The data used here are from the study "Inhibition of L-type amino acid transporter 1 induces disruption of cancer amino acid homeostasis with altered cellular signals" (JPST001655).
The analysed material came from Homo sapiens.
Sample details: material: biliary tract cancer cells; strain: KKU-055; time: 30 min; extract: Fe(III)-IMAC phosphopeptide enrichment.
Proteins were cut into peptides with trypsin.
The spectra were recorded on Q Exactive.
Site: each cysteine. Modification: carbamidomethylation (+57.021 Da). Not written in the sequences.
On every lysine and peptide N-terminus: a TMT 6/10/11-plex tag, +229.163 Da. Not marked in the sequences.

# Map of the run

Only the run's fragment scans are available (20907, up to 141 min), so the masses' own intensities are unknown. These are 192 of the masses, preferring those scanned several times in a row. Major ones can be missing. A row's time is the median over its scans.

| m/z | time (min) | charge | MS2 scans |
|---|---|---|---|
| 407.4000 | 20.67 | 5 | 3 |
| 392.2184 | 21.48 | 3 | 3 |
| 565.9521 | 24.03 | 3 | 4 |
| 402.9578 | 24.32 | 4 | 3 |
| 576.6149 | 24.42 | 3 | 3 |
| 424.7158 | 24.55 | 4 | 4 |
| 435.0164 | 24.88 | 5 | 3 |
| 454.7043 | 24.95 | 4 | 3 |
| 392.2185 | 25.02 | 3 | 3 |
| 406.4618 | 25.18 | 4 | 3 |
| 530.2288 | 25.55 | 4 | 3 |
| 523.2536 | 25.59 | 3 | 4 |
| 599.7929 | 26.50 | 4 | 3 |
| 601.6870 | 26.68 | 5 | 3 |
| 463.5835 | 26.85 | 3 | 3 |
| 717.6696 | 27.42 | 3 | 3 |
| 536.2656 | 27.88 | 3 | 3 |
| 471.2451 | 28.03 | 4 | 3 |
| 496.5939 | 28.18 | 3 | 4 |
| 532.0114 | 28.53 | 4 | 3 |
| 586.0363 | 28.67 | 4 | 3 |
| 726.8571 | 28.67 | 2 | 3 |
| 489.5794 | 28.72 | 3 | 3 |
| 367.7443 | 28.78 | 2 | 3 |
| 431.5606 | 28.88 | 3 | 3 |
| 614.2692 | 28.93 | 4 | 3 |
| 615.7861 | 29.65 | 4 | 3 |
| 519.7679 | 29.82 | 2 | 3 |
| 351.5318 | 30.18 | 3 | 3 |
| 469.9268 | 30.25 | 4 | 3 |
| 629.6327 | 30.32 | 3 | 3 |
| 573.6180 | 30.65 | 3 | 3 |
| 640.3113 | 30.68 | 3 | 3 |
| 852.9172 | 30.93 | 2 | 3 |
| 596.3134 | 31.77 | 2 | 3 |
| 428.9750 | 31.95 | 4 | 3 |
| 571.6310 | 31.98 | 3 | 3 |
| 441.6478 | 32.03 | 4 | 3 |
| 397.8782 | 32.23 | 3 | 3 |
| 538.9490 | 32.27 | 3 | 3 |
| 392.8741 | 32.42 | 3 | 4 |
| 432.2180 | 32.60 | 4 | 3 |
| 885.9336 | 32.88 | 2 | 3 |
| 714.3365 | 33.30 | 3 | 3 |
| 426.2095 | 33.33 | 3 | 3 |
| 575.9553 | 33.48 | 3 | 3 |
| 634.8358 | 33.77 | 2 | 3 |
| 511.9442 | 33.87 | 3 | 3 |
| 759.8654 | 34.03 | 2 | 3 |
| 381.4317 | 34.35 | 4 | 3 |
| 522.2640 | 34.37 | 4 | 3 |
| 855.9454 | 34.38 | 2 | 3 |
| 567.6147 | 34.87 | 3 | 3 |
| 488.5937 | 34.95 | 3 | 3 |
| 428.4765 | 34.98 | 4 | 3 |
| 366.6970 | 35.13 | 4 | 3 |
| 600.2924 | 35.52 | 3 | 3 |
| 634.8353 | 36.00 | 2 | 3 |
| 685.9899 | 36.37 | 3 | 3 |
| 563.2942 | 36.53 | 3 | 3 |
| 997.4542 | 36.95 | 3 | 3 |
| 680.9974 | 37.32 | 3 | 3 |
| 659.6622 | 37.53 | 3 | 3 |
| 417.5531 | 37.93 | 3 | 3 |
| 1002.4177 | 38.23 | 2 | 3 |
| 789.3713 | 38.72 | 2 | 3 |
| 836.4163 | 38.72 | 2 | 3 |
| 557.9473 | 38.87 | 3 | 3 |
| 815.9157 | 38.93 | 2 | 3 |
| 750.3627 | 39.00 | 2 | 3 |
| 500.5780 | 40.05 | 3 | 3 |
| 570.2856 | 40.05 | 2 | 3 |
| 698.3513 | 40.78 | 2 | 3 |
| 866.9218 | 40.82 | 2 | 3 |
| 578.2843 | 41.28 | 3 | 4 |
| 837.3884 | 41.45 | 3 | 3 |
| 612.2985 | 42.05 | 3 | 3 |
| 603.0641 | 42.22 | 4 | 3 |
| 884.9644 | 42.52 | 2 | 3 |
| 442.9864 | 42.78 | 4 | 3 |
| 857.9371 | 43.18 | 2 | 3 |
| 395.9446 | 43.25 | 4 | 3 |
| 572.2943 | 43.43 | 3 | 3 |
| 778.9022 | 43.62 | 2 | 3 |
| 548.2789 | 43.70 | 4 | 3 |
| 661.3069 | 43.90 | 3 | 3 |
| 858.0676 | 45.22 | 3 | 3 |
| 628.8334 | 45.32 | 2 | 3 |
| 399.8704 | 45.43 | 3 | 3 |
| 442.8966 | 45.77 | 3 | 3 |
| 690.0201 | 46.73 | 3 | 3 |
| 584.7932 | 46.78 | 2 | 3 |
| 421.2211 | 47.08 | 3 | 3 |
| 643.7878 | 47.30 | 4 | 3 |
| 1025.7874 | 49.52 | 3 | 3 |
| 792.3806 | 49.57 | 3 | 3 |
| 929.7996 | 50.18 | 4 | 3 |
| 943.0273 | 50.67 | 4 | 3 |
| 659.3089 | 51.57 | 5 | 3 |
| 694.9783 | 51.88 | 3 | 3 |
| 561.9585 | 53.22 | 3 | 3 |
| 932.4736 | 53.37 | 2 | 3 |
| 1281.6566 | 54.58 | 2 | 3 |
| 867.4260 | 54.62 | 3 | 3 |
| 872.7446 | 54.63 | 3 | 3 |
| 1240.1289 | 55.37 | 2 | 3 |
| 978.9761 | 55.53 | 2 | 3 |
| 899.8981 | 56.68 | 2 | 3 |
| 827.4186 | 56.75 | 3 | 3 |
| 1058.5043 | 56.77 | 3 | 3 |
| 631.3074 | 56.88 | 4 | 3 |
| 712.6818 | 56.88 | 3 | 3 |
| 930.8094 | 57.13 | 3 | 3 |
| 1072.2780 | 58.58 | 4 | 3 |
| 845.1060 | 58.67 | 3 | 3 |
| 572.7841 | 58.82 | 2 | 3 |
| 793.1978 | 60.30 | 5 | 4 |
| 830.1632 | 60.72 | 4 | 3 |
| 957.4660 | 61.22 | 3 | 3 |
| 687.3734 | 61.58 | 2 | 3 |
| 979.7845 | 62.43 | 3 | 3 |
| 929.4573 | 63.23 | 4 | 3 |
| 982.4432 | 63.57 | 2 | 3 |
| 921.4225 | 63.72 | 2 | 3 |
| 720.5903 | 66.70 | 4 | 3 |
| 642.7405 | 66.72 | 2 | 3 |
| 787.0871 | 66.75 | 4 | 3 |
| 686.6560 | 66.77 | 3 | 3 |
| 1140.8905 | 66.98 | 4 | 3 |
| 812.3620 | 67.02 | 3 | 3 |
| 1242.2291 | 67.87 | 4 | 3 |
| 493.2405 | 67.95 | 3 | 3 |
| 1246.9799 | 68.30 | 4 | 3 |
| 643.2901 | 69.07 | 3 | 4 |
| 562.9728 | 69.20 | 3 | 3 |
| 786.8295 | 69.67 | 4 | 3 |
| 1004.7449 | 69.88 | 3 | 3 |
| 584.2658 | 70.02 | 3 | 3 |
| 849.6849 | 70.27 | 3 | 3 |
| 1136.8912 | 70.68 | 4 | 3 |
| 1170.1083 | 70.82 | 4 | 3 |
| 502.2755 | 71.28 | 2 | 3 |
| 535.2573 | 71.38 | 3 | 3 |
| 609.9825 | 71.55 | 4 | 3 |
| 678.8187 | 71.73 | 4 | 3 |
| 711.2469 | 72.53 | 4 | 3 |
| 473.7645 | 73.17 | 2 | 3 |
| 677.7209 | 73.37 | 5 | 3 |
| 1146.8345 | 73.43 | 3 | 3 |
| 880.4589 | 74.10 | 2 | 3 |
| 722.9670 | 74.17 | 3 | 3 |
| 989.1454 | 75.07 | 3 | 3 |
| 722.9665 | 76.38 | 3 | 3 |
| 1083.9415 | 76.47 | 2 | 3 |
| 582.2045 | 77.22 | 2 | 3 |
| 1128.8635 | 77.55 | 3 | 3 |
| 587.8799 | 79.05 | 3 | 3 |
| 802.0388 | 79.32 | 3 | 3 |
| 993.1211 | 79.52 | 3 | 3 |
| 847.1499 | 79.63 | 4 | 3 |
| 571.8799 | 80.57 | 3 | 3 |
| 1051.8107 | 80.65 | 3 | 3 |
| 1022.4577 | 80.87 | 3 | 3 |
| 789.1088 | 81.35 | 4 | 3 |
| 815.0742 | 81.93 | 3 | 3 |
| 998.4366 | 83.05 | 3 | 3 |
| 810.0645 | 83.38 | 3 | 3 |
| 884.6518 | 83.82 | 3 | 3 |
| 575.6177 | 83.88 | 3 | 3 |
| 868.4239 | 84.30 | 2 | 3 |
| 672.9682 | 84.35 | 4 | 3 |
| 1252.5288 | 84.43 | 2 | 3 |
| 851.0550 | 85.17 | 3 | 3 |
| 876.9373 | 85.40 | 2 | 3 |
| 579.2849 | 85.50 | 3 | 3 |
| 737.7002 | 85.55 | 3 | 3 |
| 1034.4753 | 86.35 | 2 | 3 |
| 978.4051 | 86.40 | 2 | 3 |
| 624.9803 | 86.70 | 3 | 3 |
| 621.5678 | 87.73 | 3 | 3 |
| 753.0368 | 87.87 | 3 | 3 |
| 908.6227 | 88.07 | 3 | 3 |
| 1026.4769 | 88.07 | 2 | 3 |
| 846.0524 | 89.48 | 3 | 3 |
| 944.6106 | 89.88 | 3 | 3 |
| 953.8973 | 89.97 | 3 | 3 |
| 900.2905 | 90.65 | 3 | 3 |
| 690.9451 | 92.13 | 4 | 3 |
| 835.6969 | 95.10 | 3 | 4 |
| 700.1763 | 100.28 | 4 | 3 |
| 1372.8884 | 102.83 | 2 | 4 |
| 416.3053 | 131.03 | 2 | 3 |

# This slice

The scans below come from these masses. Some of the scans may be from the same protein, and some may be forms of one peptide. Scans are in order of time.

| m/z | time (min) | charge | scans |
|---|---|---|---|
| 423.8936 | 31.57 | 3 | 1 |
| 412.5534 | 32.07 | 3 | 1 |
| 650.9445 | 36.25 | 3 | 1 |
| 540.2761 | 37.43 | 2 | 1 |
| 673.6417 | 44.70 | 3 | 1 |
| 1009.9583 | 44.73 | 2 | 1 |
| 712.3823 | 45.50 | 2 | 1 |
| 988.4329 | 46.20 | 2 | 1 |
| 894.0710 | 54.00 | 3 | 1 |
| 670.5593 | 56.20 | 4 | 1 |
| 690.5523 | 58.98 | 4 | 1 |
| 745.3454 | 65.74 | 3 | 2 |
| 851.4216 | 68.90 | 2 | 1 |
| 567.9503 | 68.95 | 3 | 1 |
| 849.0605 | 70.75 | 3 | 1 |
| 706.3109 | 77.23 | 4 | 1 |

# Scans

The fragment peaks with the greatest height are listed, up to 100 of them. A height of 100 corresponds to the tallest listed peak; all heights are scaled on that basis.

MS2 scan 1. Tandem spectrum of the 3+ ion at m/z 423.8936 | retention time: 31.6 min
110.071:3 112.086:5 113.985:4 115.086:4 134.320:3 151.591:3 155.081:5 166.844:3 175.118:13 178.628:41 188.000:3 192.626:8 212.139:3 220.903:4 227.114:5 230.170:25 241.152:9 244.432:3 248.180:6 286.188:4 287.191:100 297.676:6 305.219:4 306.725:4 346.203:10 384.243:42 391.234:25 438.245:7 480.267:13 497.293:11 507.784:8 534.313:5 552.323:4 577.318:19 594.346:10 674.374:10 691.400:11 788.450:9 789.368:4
ID: GPPPPPRS(ph)R
Est. probability: 99%
Not ruled out: none
Protein: RNA-binding motif protein, X chromosome (RBMX, P38159) (or a close relative)
Fragment annotation: 112.086 [imm(R-NH3)] | 175.118 [y1] | 230.170 [whole tag] | 287.191 [b1] | 297.676 [y5-H3PO4++] | 346.203 [y6-H3PO4++] | 384.243 [b2] | 391.234 [prec-H3PO4+++] | 497.293 [y4-H3PO4] | 594.346 [y5-H3PO4] | 691.400 [y6-H3PO4] | 788.450 [y7-H3PO4] | 789.368 [y6]

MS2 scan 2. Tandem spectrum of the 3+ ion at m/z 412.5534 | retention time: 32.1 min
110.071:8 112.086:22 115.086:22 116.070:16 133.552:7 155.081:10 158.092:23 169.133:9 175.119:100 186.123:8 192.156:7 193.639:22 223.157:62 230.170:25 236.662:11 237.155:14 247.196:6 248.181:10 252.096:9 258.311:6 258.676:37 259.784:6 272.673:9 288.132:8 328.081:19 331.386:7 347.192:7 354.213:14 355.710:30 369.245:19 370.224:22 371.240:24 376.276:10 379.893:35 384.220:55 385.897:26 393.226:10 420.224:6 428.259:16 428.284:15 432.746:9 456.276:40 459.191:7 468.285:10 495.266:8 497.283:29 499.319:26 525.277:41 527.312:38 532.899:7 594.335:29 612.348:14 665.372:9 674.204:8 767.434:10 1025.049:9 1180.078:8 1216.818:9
ID: RSAPS(ph)GPVR
Est. probability: 99%
Not ruled out: none
Protein: RNA-binding motif protein, X chromosome (RBMX, P38159)
Fragment annotation: 112.086 [imm(R-NH3)] | 155.081 [int(GP)] | 158.092 [y1-NH3] | 175.119 [y1] | 186.123 [y3++] | 193.639 [b1++] | 230.170 [whole tag] | 237.155 [b2++] | 272.673 [b3++] | 354.213 [y3-NH3] | 355.710 [b5-H3PO4++] | 371.240 [y3] | 379.893 [prec-H3PO4+++] | 384.220 [b6-H3PO4++] | 428.259 [y4] | 432.746 [b7-H3PO4++] | 456.276 [b2-NH3] | 497.283 [y5-H3PO4] | 527.312 [b3-NH3] | 594.335 [y6-H3PO4] | 665.372 [y7-H3PO4] | 767.434 [b6-H3PO4]

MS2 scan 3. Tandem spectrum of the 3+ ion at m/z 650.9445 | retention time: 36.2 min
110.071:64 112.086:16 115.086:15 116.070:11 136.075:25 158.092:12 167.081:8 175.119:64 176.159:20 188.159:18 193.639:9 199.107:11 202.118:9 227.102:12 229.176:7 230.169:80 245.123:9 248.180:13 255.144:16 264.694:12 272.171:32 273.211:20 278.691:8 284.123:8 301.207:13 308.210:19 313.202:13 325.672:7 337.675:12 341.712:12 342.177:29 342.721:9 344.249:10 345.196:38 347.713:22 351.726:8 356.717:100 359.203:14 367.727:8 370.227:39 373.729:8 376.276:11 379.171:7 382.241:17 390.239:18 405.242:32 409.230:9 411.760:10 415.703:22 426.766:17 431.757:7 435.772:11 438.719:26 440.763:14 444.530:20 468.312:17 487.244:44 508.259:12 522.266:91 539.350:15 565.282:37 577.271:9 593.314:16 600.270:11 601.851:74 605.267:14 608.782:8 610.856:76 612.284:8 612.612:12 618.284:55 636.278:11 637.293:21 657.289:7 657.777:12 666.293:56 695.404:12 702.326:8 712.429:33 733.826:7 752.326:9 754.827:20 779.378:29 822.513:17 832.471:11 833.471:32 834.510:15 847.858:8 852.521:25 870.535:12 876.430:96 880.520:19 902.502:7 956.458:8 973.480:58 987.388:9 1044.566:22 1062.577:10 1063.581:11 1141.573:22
ID: DYGHS(ph)SSRDDYPSR
Est. probability: 65%
Not ruled out: DYGHSS(ph)SRDDYPSR, probability 20%; DYGHSSS(ph)RDDYPSR, probability 15%
The doubt is over which residue is modified.
Protein: RNA-binding motif protein, X chromosome (RBMX, P38159) (or a close relative)
Fragment annotation for the leading candidate: 110.071 [imm(H)] | 112.086 [imm(R-NH3)] | 136.075 [imm(Y)] | 158.092 [y1-NH3] | 175.119 [y1] | 230.169 [whole tag] | 245.123 [y2-NH3] | 342.177 [y3-NH3] | 345.196 [b1] | 359.203 [y3] | 508.259 [b2] | 522.266 [y4] | 565.282 [b3] | 608.782 [b9-H3PO4++] | 618.284 [prec-H3PO4+++] | 637.293 [y5] | 666.293 [b10-H3PO4++] | 752.326 [y6] | 754.827 [y13-H3PO4++]

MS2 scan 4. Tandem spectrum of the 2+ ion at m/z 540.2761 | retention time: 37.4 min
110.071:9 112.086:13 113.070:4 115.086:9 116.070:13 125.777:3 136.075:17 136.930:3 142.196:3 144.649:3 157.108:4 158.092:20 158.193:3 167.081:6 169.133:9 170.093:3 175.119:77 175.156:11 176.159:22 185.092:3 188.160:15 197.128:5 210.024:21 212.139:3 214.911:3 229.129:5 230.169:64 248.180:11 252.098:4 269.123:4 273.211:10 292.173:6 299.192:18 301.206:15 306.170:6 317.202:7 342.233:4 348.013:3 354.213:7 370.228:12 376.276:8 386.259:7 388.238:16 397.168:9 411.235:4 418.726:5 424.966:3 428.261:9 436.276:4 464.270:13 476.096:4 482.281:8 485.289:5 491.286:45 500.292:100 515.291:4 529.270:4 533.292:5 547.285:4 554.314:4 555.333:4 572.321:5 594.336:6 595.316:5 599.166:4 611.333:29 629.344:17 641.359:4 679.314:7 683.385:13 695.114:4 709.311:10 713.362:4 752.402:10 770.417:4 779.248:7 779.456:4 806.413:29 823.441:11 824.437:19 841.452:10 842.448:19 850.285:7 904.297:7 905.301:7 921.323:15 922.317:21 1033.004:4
ID: S(ph)APSGPVR
Est. probability: 90%
Not ruled out: SAPS(ph)GPVR, probability 10%
The doubt is over which residue is modified.
Protein: RNA-binding motif protein, X chromosome (RBMX, P38159)
Fragment annotation for the leading candidate: 112.086 [imm(R-NH3)] | 157.108 [y1-H2O] | 158.092 [y1-NH3] | 175.119 [y1] | 230.169 [whole tag] | 354.213 [y3-NH3] | 370.228 [b2-H3PO4] | 397.168 [b1] | 411.235 [y4-NH3] | 428.261 [y4] | 491.286 [prec-H3PO4++] | 515.291 [y5] | 554.314 [b4-H3PO4] | 594.336 [y6-H2O] | 595.316 [y6-NH3] | 611.333 [b5-H3PO4] | 683.385 [y7] | 709.311 [b5]

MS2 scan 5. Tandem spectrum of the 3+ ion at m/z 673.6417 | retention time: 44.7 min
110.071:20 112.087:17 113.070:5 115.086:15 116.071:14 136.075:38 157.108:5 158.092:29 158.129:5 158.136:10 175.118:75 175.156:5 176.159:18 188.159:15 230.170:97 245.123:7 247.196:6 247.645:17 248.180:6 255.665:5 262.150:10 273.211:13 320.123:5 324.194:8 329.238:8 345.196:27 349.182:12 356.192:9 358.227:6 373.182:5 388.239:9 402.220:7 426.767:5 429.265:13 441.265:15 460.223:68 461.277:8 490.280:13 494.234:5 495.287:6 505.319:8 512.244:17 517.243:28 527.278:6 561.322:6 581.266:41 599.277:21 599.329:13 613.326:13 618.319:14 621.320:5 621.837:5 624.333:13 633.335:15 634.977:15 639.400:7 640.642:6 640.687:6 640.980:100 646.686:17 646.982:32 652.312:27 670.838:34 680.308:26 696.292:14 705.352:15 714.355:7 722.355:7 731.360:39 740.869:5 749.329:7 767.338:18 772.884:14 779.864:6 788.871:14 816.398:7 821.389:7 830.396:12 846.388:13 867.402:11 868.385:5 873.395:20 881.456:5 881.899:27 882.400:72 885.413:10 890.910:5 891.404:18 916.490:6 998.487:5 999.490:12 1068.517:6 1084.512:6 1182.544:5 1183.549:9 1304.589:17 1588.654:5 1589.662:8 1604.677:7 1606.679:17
ID: DDGYSTKDS(ph)YSSR
Est. probability: 95%
Not ruled out: none
Protein: RNA-binding motif protein, X chromosome (RBMX, P38159) (or a close relative)
Fragment annotation: 112.087 [imm(R-NH3)] | 136.075 [imm(Y)] | 157.108 [y1-H2O] | 158.092 [y1-NH3] | 175.118 [y1] | 230.170 [whole tag] | 245.123 [y2-NH3] | 262.150 [y2] | 345.196 [b1] | 349.182 [y3] | 460.223 [b2] | 494.234 [y4-H2O] | 512.244 [y4] | 517.243 [b3] | 527.278 [y7-H3PO4++] | 581.266 [y5-H3PO4] | 613.326 [b7++] | 621.320 [y9-H3PO4++] | 640.980 [prec-H3PO4+++] | 652.312 [a4] | 670.838 [b8++] | 680.308 [b4] | 696.292 [y6-H3PO4] | 705.352 [b9-H3PO4++] | 731.360 [y11-H3PO4++] | 749.329 [b5-H2O] | 767.338 [b5] | 788.871 [y12-H3PO4++] | 830.396 [b11-H3PO4++] | 868.385 [b6]

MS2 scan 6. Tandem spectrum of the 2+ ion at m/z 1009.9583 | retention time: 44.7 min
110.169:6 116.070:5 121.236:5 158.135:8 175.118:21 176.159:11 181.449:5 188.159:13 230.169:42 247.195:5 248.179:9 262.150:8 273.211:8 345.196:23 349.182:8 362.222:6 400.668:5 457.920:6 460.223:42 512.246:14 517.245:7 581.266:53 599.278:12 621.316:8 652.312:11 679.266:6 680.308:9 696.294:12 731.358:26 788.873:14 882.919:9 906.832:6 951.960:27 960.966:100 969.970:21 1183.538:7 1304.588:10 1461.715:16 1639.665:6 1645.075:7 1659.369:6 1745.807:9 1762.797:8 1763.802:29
ID: DDGYSTKDS(ph)YSSR
Est. probability: 45%
Not ruled out: DDGYS(ph)TKDSYSSR, probability 30%; DDGYST(ph)KDSYSSR, probability 20%
The doubt is over which residue is modified.
Protein: RNA-binding motif protein, X chromosome (RBMX, P38159) (or a close relative)
Fragment annotation for the leading candidate: 175.118 [y1] | 230.169 [whole tag] | 262.150 [y2] | 345.196 [b1] | 349.182 [y3] | 460.223 [b2] | 512.246 [y4] | 517.245 [b3] | 581.266 [y5-H3PO4] | 621.316 [y9-H3PO4++] | 652.312 [a4] | 680.308 [b4] | 696.294 [y6-H3PO4] | 731.358 [y11-H3PO4++] | 788.873 [y12-H3PO4++] | 960.966 [prec-H3PO4++] | 1461.715 [y11-H3PO4]

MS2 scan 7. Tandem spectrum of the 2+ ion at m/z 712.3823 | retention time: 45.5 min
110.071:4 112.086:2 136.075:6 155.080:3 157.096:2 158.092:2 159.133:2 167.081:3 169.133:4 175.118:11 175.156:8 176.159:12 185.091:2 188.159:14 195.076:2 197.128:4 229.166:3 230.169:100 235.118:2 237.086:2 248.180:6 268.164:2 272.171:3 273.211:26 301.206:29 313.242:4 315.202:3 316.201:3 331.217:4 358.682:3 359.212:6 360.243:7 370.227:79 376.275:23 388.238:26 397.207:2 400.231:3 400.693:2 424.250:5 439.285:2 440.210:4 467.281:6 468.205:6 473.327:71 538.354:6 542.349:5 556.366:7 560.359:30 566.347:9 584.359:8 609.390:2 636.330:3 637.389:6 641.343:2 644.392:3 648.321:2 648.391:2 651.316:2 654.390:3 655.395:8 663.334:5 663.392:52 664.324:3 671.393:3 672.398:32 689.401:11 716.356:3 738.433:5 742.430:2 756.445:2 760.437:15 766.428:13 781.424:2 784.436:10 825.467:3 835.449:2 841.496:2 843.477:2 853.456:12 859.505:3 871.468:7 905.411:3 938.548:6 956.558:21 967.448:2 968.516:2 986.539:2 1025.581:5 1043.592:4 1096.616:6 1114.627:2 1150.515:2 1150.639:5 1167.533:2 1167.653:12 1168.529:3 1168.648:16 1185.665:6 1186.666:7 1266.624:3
ID: AS(ph)PVAESPK
Est. probability: 99%
Not ruled out: none
Protein: Polyhomeotic-like protein 1 (PHC1, P78364)
Fragment annotation: 157.096 [int(SP-CO)] | 167.081 [int(SP-H2O)] | 169.133 [int(PV-CO)] | 185.091 [int(SP)] | 197.128 [int(PV)] | 230.169 [whole tag] | 268.164 [int(PVA)] | 273.211 [a1] | 301.206 [b1] | 370.227 [b2-H3PO4] | 376.275 [y1] | 397.207 [int(PVAE)] | 440.210 [a2] | 467.281 [b3-H3PO4] | 468.205 [b2] | 473.327 [y2] | 542.349 [y3-H2O] | 560.359 [y3] | 566.347 [b4-H3PO4] | 636.330 [a4] | 637.389 [b5-H3PO4] | 663.392 [prec-H3PO4++] | 664.324 [b4] | 671.393 [y4-H2O] | 689.401 [y4] | 742.430 [y5-H2O] | 760.437 [y5] | 766.428 [b6-H3PO4] | 841.496 [y6-H2O] | 853.456 [b7-H3PO4] | 859.505 [y6] | 938.548 [y7-H2O] | 956.558 [y7] | 1025.581 [y8-H3PO4]

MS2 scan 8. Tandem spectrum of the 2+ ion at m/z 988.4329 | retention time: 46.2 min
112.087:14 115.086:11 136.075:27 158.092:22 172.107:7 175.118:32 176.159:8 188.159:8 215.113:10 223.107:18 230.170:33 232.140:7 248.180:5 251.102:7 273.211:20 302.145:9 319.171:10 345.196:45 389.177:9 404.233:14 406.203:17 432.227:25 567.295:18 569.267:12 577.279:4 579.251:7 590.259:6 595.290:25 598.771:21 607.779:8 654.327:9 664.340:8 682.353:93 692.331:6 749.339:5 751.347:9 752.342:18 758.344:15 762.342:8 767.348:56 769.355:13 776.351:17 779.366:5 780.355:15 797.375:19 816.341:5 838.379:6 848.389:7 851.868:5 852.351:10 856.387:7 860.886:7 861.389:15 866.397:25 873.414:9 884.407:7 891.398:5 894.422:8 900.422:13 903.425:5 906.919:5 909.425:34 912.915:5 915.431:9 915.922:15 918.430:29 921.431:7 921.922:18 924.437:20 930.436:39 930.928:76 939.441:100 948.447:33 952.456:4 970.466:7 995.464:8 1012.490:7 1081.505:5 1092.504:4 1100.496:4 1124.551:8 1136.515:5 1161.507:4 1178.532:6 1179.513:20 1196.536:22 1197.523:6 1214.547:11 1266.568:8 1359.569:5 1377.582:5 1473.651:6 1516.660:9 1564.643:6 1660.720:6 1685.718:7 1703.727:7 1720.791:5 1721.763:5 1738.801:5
ID: DSYSSSRS(ph)DLYSSGR
Est. probability: 99%
Not ruled out: none
Protein: RNA-binding motif protein, X chromosome (RBMX, P38159)
Fragment annotation: 112.087 [imm(R-NH3)] | 136.075 [imm(Y)] | 158.092 [y1-NH3] | 175.118 [y1] | 215.113 [y2-NH3] | 223.107 [int(SY-CO)] | 230.170 [whole tag] | 232.140 [y2] | 251.102 [int(SY)] | 302.145 [y3-NH3] | 319.171 [y3] | 345.196 [b1] | 389.177 [y4-NH3] | 404.233 [a2] | 406.203 [y4] | 432.227 [b2] | 567.295 [a3] | 569.267 [y5] | 577.279 [b3-H2O] | 595.290 [b3] | 598.771 [b9-H3PO4++] | 664.340 [y6-H2O] | 682.353 [y6] | 751.347 [b5-H2O] | 767.348 [y14-H3PO4++] | 769.355 [b5] | 779.366 [y7-H2O] | 780.355 [y7-NH3] | 797.375 [y7] | 816.341 [y14++] | 838.379 [b6-H2O] | 856.387 [b6] | 866.397 [y8-H3PO4] | 939.441 [prec-H3PO4++] | 995.464 [b7-NH3] | 1012.490 [b7] | 1081.505 [b8-H3PO4] | 1196.536 [b9-H3PO4]

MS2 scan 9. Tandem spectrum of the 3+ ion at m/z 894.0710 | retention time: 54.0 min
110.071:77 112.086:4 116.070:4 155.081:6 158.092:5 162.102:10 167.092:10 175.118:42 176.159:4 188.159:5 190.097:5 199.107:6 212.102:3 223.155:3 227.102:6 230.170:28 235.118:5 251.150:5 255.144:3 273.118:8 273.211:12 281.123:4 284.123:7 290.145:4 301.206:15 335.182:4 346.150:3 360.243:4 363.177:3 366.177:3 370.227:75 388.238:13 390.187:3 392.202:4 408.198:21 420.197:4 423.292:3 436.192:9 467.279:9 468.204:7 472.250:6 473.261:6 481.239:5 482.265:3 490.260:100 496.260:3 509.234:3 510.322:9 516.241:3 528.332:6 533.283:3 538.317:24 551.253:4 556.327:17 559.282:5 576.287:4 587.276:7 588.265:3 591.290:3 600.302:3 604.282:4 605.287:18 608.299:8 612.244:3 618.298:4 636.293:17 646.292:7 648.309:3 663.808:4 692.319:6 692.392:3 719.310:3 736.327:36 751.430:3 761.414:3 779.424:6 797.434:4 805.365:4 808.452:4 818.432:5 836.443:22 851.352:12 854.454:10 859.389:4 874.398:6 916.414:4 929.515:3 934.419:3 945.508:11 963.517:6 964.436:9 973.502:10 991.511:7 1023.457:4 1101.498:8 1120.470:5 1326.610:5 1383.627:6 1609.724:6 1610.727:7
ID: AS(ph)PAPGSGHPEGPGAHLDMNSLDR isolated at M+1
Est. probability: 95%
Not ruled out: none
Protein: Mitochondrial import receptor subunit TOM70 (TOMM70, O94826)
Fragment annotation: 110.071 [imm(H)] | 112.086 [imm(R-NH3)] | 155.081 [int(PG)] | 158.092 [y1-NH3] | 175.118 [y1] | 199.107 [int(PE-CO)] | 212.102 [int(GPG)] | 223.155 [int(HL-CO)] | 227.102 [int(PE)] | 230.170 [whole tag] | 235.118 [int(HP)] | 251.150 [int(HL)] | 273.118 [y2-NH3] | 273.211 [a1] | 284.123 [int(PEG)] | 290.145 [y2] | 301.206 [b1] | 363.177 [int(PGAH)] | 366.177 [int(HLD)] | 370.227 [b2-H3PO4] | 436.192 [int(PGSGH)] | 467.279 [b3-H3PO4] | 468.204 [b2] | 472.250 [y4-H2O] | 490.260 [y4] | 509.234 [int(PEGPGA)] | 538.317 [b4-H3PO4] | 587.276 [y5-NH3] | 591.290 [int(PGAHLD)] | 600.302 [b11-H3PO4++] | 608.299 [a4] | 636.293 [b4] | 692.392 [b6-H3PO4] | 779.424 [b7-H3PO4] | 836.443 [b8-H3PO4] | 859.389 [b7-H2O] | 916.414 [b8-H2O] | 934.419 [b8] | 973.502 [b9-H3PO4]

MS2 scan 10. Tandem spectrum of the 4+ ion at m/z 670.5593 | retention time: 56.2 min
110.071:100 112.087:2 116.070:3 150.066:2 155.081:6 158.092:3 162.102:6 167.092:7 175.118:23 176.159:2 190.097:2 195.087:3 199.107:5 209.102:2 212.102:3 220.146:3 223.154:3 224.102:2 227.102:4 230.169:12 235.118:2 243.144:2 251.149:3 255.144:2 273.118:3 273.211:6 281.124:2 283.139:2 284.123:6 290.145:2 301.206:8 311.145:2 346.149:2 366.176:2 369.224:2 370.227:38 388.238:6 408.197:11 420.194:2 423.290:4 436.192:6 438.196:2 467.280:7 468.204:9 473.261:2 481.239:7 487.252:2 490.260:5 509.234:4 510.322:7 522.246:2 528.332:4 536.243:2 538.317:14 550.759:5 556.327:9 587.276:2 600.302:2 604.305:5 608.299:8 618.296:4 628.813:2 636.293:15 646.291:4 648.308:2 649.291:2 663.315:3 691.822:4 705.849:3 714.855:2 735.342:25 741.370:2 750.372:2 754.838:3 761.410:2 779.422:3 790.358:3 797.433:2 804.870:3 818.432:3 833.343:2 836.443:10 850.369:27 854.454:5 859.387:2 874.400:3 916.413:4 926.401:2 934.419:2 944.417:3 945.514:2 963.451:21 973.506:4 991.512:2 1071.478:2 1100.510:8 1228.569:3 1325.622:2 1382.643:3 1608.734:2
ID: AS(ph)PAPGSGHPEGPGAHLDMNSLDR
Est. probability: 99%
Not ruled out: none
Protein: Mitochondrial import receptor subunit TOM70 (TOMM70, O94826)
Fragment annotation: 110.071 [imm(H)] | 112.087 [imm(R-NH3)] | 155.081 [int(PG)] | 158.092 [y1-NH3] | 167.092 [int(GH-CO)] | 175.118 [y1] | 195.087 [int(GH)] | 199.107 [int(PE-CO)] | 209.102 [int(AH)] | 212.102 [int(GPG)] | 223.154 [int(HL-CO)] | 227.102 [int(PE)] | 230.169 [whole tag] | 235.118 [int(HP)] | 251.149 [int(HL)] | 273.118 [y2-NH3] | 273.211 [a1] | 283.139 [int(GPGA)] | 284.123 [int(PEG)] | 290.145 [y2] | 301.206 [b1] | 366.176 [int(HLD)] | 370.227 [b2-H3PO4] | 436.192 [int(PGSGH)] | 438.196 [int(PEGPG)] | 467.280 [b3-H3PO4] | 468.204 [b2] | 487.252 [b9-H3PO4++] | 490.260 [y4] | 509.234 [int(PEGPGA)] | 536.243 [b9++] | 538.317 [b4-H3PO4] | 550.759 [y9++] | 587.276 [y5-NH3] | 600.302 [b11-H3PO4++] | 604.305 [y5] | 608.299 [a4] | 628.813 [b12-H3PO4++] | 636.293 [b4] | 649.291 [b11++] | 663.315 [y12++] | 691.822 [y13++] | 705.849 [b14-H3PO4++] | 735.342 [y6] | 741.370 [b15-H3PO4++] | 754.838 [b14++] | 779.422 [b7-H3PO4] | 804.870 [y15++] | 833.343 [y7-NH3] | 836.443 [b8-H3PO4] | 850.369 [y7] | 859.387 [b7-H2O] | 916.413 [b8-H2O] | 934.419 [b8] | 963.451 [y8] | 973.506 [b9-H3PO4] | 1071.478 [b9] | 1100.510 [y9] | 1228.569 [y11] | 1325.622 [y12] | 1382.643 [y13] | 1608.734 [y15]

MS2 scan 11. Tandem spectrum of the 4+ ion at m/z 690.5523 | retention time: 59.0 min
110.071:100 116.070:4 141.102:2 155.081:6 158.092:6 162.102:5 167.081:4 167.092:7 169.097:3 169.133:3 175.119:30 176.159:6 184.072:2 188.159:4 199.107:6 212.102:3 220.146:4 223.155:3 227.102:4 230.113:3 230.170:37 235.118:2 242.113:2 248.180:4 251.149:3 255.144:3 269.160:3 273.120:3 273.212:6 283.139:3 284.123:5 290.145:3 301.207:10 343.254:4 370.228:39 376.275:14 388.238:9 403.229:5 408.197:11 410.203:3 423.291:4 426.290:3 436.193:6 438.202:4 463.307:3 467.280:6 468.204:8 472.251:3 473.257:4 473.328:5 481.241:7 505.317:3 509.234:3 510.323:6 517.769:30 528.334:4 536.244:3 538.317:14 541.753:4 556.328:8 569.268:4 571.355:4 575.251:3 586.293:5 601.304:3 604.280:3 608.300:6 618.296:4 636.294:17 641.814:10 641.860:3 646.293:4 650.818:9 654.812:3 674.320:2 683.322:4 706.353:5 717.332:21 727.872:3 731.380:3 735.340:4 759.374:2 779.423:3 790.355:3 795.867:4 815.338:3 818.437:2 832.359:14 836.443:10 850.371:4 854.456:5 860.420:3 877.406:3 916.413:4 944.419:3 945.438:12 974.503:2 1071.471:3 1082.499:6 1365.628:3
Compared with scan 10, this peptide measures about 79.97 Da heavier. Recurring here: scan 10's b1, b2, b4, b9, b9++, y1 and y2.
ID: AS(ph)PAPGSGHPEGPGAHLDMNS(ph)LDR
Est. probability: 99%
Not ruled out: none
Protein: Mitochondrial import receptor subunit TOM70 (TOMM70, O94826)
Fragment annotation: 110.071 [imm(H)] | 141.102 [int(PA-CO)] | 155.081 [int(PG)] | 158.092 [y1-NH3] | 169.097 [int(PA)] | 175.119 [y1] | 199.107 [int(PE-CO)] | 212.102 [int(GPG)] | 223.155 [int(HL-CO)] | 227.102 [int(PE)] | 230.170 [whole tag] | 235.118 [int(HP)] | 242.113 [int(PGS)] | 251.149 [int(HL)] | 273.120 [y2-NH3] | 273.212 [a1] | 283.139 [int(GPGA)] | 284.123 [int(PEG)] | 290.145 [y2] | 301.207 [b1] | 370.228 [b2-H3PO4] | 403.229 [y3] | 410.203 [int(PAPGS)] | 436.193 [int(PGSGH)] | 467.280 [b3-H3PO4] | 468.204 [b2] | 472.251 [y4-H3PO4] | 509.234 [int(PEGPGA)] | 536.244 [b9++] | 538.317 [b4-H3PO4] | 541.753 [y9-H3PO4++] | 586.293 [y5-H3PO4] | 608.300 [a4] | 636.294 [b4] | 717.332 [y6-H3PO4] | 779.423 [b7-H3PO4] | 795.867 [y15-H3PO4++] | 832.359 [y7-H3PO4] | 836.443 [b8-H3PO4] | 877.406 [b7] | 916.413 [b8-H2O] | 945.438 [y8-H3PO4] | 1071.471 [b9] | 1082.499 [y9-H3PO4]

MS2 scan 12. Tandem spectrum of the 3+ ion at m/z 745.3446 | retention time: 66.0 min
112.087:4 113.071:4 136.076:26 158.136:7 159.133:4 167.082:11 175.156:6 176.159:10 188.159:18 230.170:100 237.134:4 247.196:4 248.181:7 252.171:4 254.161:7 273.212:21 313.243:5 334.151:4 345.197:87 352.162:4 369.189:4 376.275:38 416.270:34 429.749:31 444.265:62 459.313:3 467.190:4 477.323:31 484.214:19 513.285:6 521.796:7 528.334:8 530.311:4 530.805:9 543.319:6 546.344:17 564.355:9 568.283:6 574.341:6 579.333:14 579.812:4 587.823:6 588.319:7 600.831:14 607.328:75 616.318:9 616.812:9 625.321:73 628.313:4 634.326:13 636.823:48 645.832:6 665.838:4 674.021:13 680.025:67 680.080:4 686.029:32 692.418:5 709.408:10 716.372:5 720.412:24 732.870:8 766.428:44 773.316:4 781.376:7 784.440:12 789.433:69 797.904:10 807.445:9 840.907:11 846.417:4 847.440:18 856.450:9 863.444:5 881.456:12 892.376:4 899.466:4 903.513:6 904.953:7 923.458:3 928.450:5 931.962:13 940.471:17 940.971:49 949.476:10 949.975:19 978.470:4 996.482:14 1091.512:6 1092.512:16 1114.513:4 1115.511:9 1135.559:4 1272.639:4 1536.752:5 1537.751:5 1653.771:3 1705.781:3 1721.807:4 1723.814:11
ID: DVYLS(ph)PRDDGYS(ph)TK
Est. probability: 98%
Not ruled out: none
Protein: RNA-binding motif protein, X chromosome (RBMX, P38159) (or a close relative)
Fragment annotation: 112.087 [imm(R-NH3)] | 136.076 [imm(Y)] | 230.170 [whole tag] | 254.161 [int(PR)] | 345.197 [b1] | 369.189 [int(PRD)] | 376.275 [y1] | 416.270 [a2] | 444.265 [b2] | 459.313 [y2-H2O] | 477.323 [y2] | 484.214 [int(PRDD)] | 521.796 [b7-H3PO4++] | 546.344 [y3-H3PO4] | 579.333 [a3] | 607.328 [b3] | 625.321 [y9-H3PO4++] | 636.823 [b9-H3PO4++] | 692.418 [a4] | 709.408 [y4-H3PO4] | 720.412 [b4] | 766.428 [y5-H3PO4] | 789.433 [b5-H3PO4] | 881.456 [y6-H3PO4] | 996.482 [y7-H3PO4] | 1272.639 [b9-H3PO4]

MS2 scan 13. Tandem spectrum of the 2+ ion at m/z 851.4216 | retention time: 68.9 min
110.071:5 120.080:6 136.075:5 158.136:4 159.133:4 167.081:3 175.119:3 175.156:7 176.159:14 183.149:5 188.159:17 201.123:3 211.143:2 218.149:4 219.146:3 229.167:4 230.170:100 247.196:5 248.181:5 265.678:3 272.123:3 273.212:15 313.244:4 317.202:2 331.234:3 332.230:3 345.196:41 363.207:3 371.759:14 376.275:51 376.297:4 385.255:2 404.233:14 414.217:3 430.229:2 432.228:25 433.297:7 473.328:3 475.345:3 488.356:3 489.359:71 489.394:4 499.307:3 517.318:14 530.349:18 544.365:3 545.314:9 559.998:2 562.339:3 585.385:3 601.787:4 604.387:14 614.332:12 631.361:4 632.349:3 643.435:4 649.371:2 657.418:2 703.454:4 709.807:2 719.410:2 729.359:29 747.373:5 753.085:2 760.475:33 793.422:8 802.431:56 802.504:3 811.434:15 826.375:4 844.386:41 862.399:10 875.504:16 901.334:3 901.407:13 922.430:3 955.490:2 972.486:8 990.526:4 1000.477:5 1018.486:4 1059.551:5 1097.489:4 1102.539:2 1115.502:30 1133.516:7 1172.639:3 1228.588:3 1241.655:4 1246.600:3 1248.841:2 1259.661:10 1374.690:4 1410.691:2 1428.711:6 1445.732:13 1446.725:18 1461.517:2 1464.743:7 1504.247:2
ID: DSLS(ph)DDGVDLK
Est. probability: 99%
Not ruled out: none
Protein: Tyrosine-protein kinase Lyn (LYN, P07948)
Fragment annotation: 201.123 [int(SL)] | 230.170 [whole tag] | 272.123 [int(DGV)] | 317.202 [a1] | 345.196 [b1] | 376.275 [y1] | 404.233 [a2] | 414.217 [b2-H2O] | 432.228 [b2] | 489.359 [y2] | 517.318 [a3] | 545.314 [b3] | 604.387 [y3] | 614.332 [b4-H3PO4] | 703.454 [y4] | 729.359 [b5-H3PO4] | 760.475 [y5] | 802.431 [prec-H3PO4++] | 844.386 [b6-H3PO4] | 875.504 [y6] | 901.407 [b7-H3PO4] | 990.526 [y7] | 1000.477 [b8-H3PO4] | 1059.551 [y8-H3PO4] | 1115.502 [b9-H3PO4] | 1172.639 [y9-H3PO4] | 1228.588 [b10-H3PO4] | 1259.661 [y10-H3PO4]

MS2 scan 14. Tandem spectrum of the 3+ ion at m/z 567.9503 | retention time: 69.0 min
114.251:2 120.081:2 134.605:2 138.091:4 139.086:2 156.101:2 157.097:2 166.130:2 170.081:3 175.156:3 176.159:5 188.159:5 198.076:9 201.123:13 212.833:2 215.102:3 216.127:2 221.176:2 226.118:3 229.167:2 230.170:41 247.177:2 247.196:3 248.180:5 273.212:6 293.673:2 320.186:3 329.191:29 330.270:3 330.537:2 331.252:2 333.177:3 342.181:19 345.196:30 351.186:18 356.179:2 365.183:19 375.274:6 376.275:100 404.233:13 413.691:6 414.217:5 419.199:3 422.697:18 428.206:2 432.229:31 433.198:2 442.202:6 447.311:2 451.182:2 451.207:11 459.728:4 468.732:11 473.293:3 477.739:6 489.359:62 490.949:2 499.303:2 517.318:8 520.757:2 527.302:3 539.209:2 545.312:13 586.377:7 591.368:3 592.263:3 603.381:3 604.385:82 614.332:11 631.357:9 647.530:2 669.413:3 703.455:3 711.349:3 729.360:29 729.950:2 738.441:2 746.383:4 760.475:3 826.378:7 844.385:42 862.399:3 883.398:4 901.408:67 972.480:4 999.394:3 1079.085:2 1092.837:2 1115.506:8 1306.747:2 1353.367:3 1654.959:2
The same neutral mass as scan 13, in a different charge state and at about the same time. Recurring here: that scan's b1, b2, b3, y1, y2, y3, y4 and y5.
ID: DSLS(ph)DDGVDLK
Est. probability: 99%
Not ruled out: none
Protein: Tyrosine-protein kinase Lyn (LYN, P07948)
Fragment annotation: 157.097 [int(GV)] | 201.123 [int(SL)] | 215.102 [int(VD)] | 230.170 [whole tag] | 345.196 [b1] | 376.275 [y1] | 404.233 [a2] | 414.217 [b2-H2O] | 432.229 [b2] | 489.359 [y2] | 517.318 [a3] | 527.302 [b3-H2O] | 545.312 [b3] | 586.377 [y3-H2O] | 604.385 [y3] | 614.332 [b4-H3PO4] | 703.455 [y4] | 729.360 [b5-H3PO4] | 760.475 [y5] | 844.385 [b6-H3PO4] | 901.408 [b7-H3PO4] | 1115.506 [b9-H3PO4]

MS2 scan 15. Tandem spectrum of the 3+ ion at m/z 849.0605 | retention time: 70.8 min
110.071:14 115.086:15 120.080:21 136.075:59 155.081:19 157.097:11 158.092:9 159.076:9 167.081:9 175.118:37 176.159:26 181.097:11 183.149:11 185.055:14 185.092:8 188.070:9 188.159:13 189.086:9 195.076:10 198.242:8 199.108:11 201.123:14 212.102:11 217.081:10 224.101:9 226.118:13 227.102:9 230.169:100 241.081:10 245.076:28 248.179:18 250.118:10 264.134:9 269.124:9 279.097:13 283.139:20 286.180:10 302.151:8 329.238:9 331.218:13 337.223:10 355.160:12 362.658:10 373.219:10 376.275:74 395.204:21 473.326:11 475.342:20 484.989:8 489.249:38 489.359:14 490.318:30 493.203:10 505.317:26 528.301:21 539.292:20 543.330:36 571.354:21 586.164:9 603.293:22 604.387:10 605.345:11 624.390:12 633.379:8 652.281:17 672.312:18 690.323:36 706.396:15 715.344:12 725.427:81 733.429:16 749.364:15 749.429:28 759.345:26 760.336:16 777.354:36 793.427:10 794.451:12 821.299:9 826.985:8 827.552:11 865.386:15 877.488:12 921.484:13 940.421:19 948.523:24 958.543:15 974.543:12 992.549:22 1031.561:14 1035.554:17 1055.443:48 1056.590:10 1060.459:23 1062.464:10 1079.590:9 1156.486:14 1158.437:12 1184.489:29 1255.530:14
ID: GSDNSSYDEALSPTS(ph)PGPLSVR
Est. probability: 90%
Not ruled out: GSDNSSYDEALS(ph)PTSPGPLSVR, probability 5%
The doubt is over which residue is modified.
Protein: Polyhomeotic-like protein 1 (PHC1, P78364)
Fragment annotation for the leading candidate: 136.075 [imm(Y)] | 158.092 [y1-NH3] | 175.118 [y1] | 230.169 [whole tag] | 286.180 [y5++] | 489.249 [b3] | 571.354 [y5] | 603.293 [b4] | 672.312 [b5-H2O] | 690.323 [b5] | 725.427 [y7] | 749.364 [a6] | 759.345 [b6-H2O] | 760.336 [b6-NH3] | 777.354 [b6] | 794.451 [y8-H3PO4] | 940.421 [b7] | 992.549 [y10-H3PO4] | 1055.443 [b8] | 1079.590 [y11-H3PO4] | 1156.486 [a9] | 1184.489 [b9] | 1255.530 [b10]

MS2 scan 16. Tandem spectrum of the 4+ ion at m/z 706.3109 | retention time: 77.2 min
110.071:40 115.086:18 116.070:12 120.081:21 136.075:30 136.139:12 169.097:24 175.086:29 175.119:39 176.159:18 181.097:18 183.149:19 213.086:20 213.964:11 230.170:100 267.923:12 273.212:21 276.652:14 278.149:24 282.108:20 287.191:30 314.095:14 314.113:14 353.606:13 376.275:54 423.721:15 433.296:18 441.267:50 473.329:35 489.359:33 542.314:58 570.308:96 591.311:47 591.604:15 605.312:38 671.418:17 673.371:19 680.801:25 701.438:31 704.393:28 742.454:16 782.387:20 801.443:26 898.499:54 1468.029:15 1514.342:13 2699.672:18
ID: unknown

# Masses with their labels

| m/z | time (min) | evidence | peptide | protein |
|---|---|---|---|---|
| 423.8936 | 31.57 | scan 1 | GPPPPPRS(ph)R | RBMX (or a close relative) |
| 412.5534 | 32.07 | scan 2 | RSAPS(ph)GPVR | RBMX |
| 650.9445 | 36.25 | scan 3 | DYGHS(ph)SSRDDYPSR (site uncertain) | RBMX (or a close relative) |
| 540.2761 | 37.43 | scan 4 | S(ph)APSGPVR (site uncertain) | RBMX |
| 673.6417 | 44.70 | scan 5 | DDGYSTKDS(ph)YSSR | RBMX (or a close relative) |
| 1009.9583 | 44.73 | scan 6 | DDGYSTKDS(ph)YSSR (site uncertain) | RBMX (or a close relative) |
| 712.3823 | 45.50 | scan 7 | AS(ph)PVAESPK | PHC1 |
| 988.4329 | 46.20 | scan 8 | DSYSSSRS(ph)DLYSSGR | RBMX |
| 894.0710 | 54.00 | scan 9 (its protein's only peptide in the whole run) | AS(ph)PAPGSGHPEGPGAHLDMNSLDR isolated at M+1 | TOMM70 (rests on one peptide) |
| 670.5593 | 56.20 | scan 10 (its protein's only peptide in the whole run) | AS(ph)PAPGSGHPEGPGAHLDMNSLDR | TOMM70 (rests on one peptide) |
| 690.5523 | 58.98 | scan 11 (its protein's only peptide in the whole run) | AS(ph)PAPGSGHPEGPGAHLDMNS(ph)LDR | TOMM70 (rests on one peptide) |
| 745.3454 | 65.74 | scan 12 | DVYLS(ph)PRDDGYS(ph)TK | RBMX (or a close relative) |
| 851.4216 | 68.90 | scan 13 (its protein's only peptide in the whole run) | DSLS(ph)DDGVDLK | LYN (rests on one peptide) |
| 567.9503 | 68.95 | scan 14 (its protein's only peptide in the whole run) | DSLS(ph)DDGVDLK | LYN (rests on one peptide) |
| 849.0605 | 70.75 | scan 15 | GSDNSSYDEALSPTS(ph)PGPLSVR (site uncertain) | PHC1 |
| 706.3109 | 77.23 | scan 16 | unlabelled | - |

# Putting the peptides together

- Scans 1, 2, 3, 4, 5, 6, 8 and 12: 7 peptides of RNA-binding motif protein, X chromosome (RBMX, P38159). These scans cover residues 95-103, 164-172, 204-223, 245-258 and 325-339 of its 391 residues. 4 of the peptides could also come from a close relative.
- Scans 7 and 15: 2 peptides of Polyhomeotic-like protein 1 (PHC1, P78364). These scans cover residues 663-671 and 884-905 of its 1004 residues.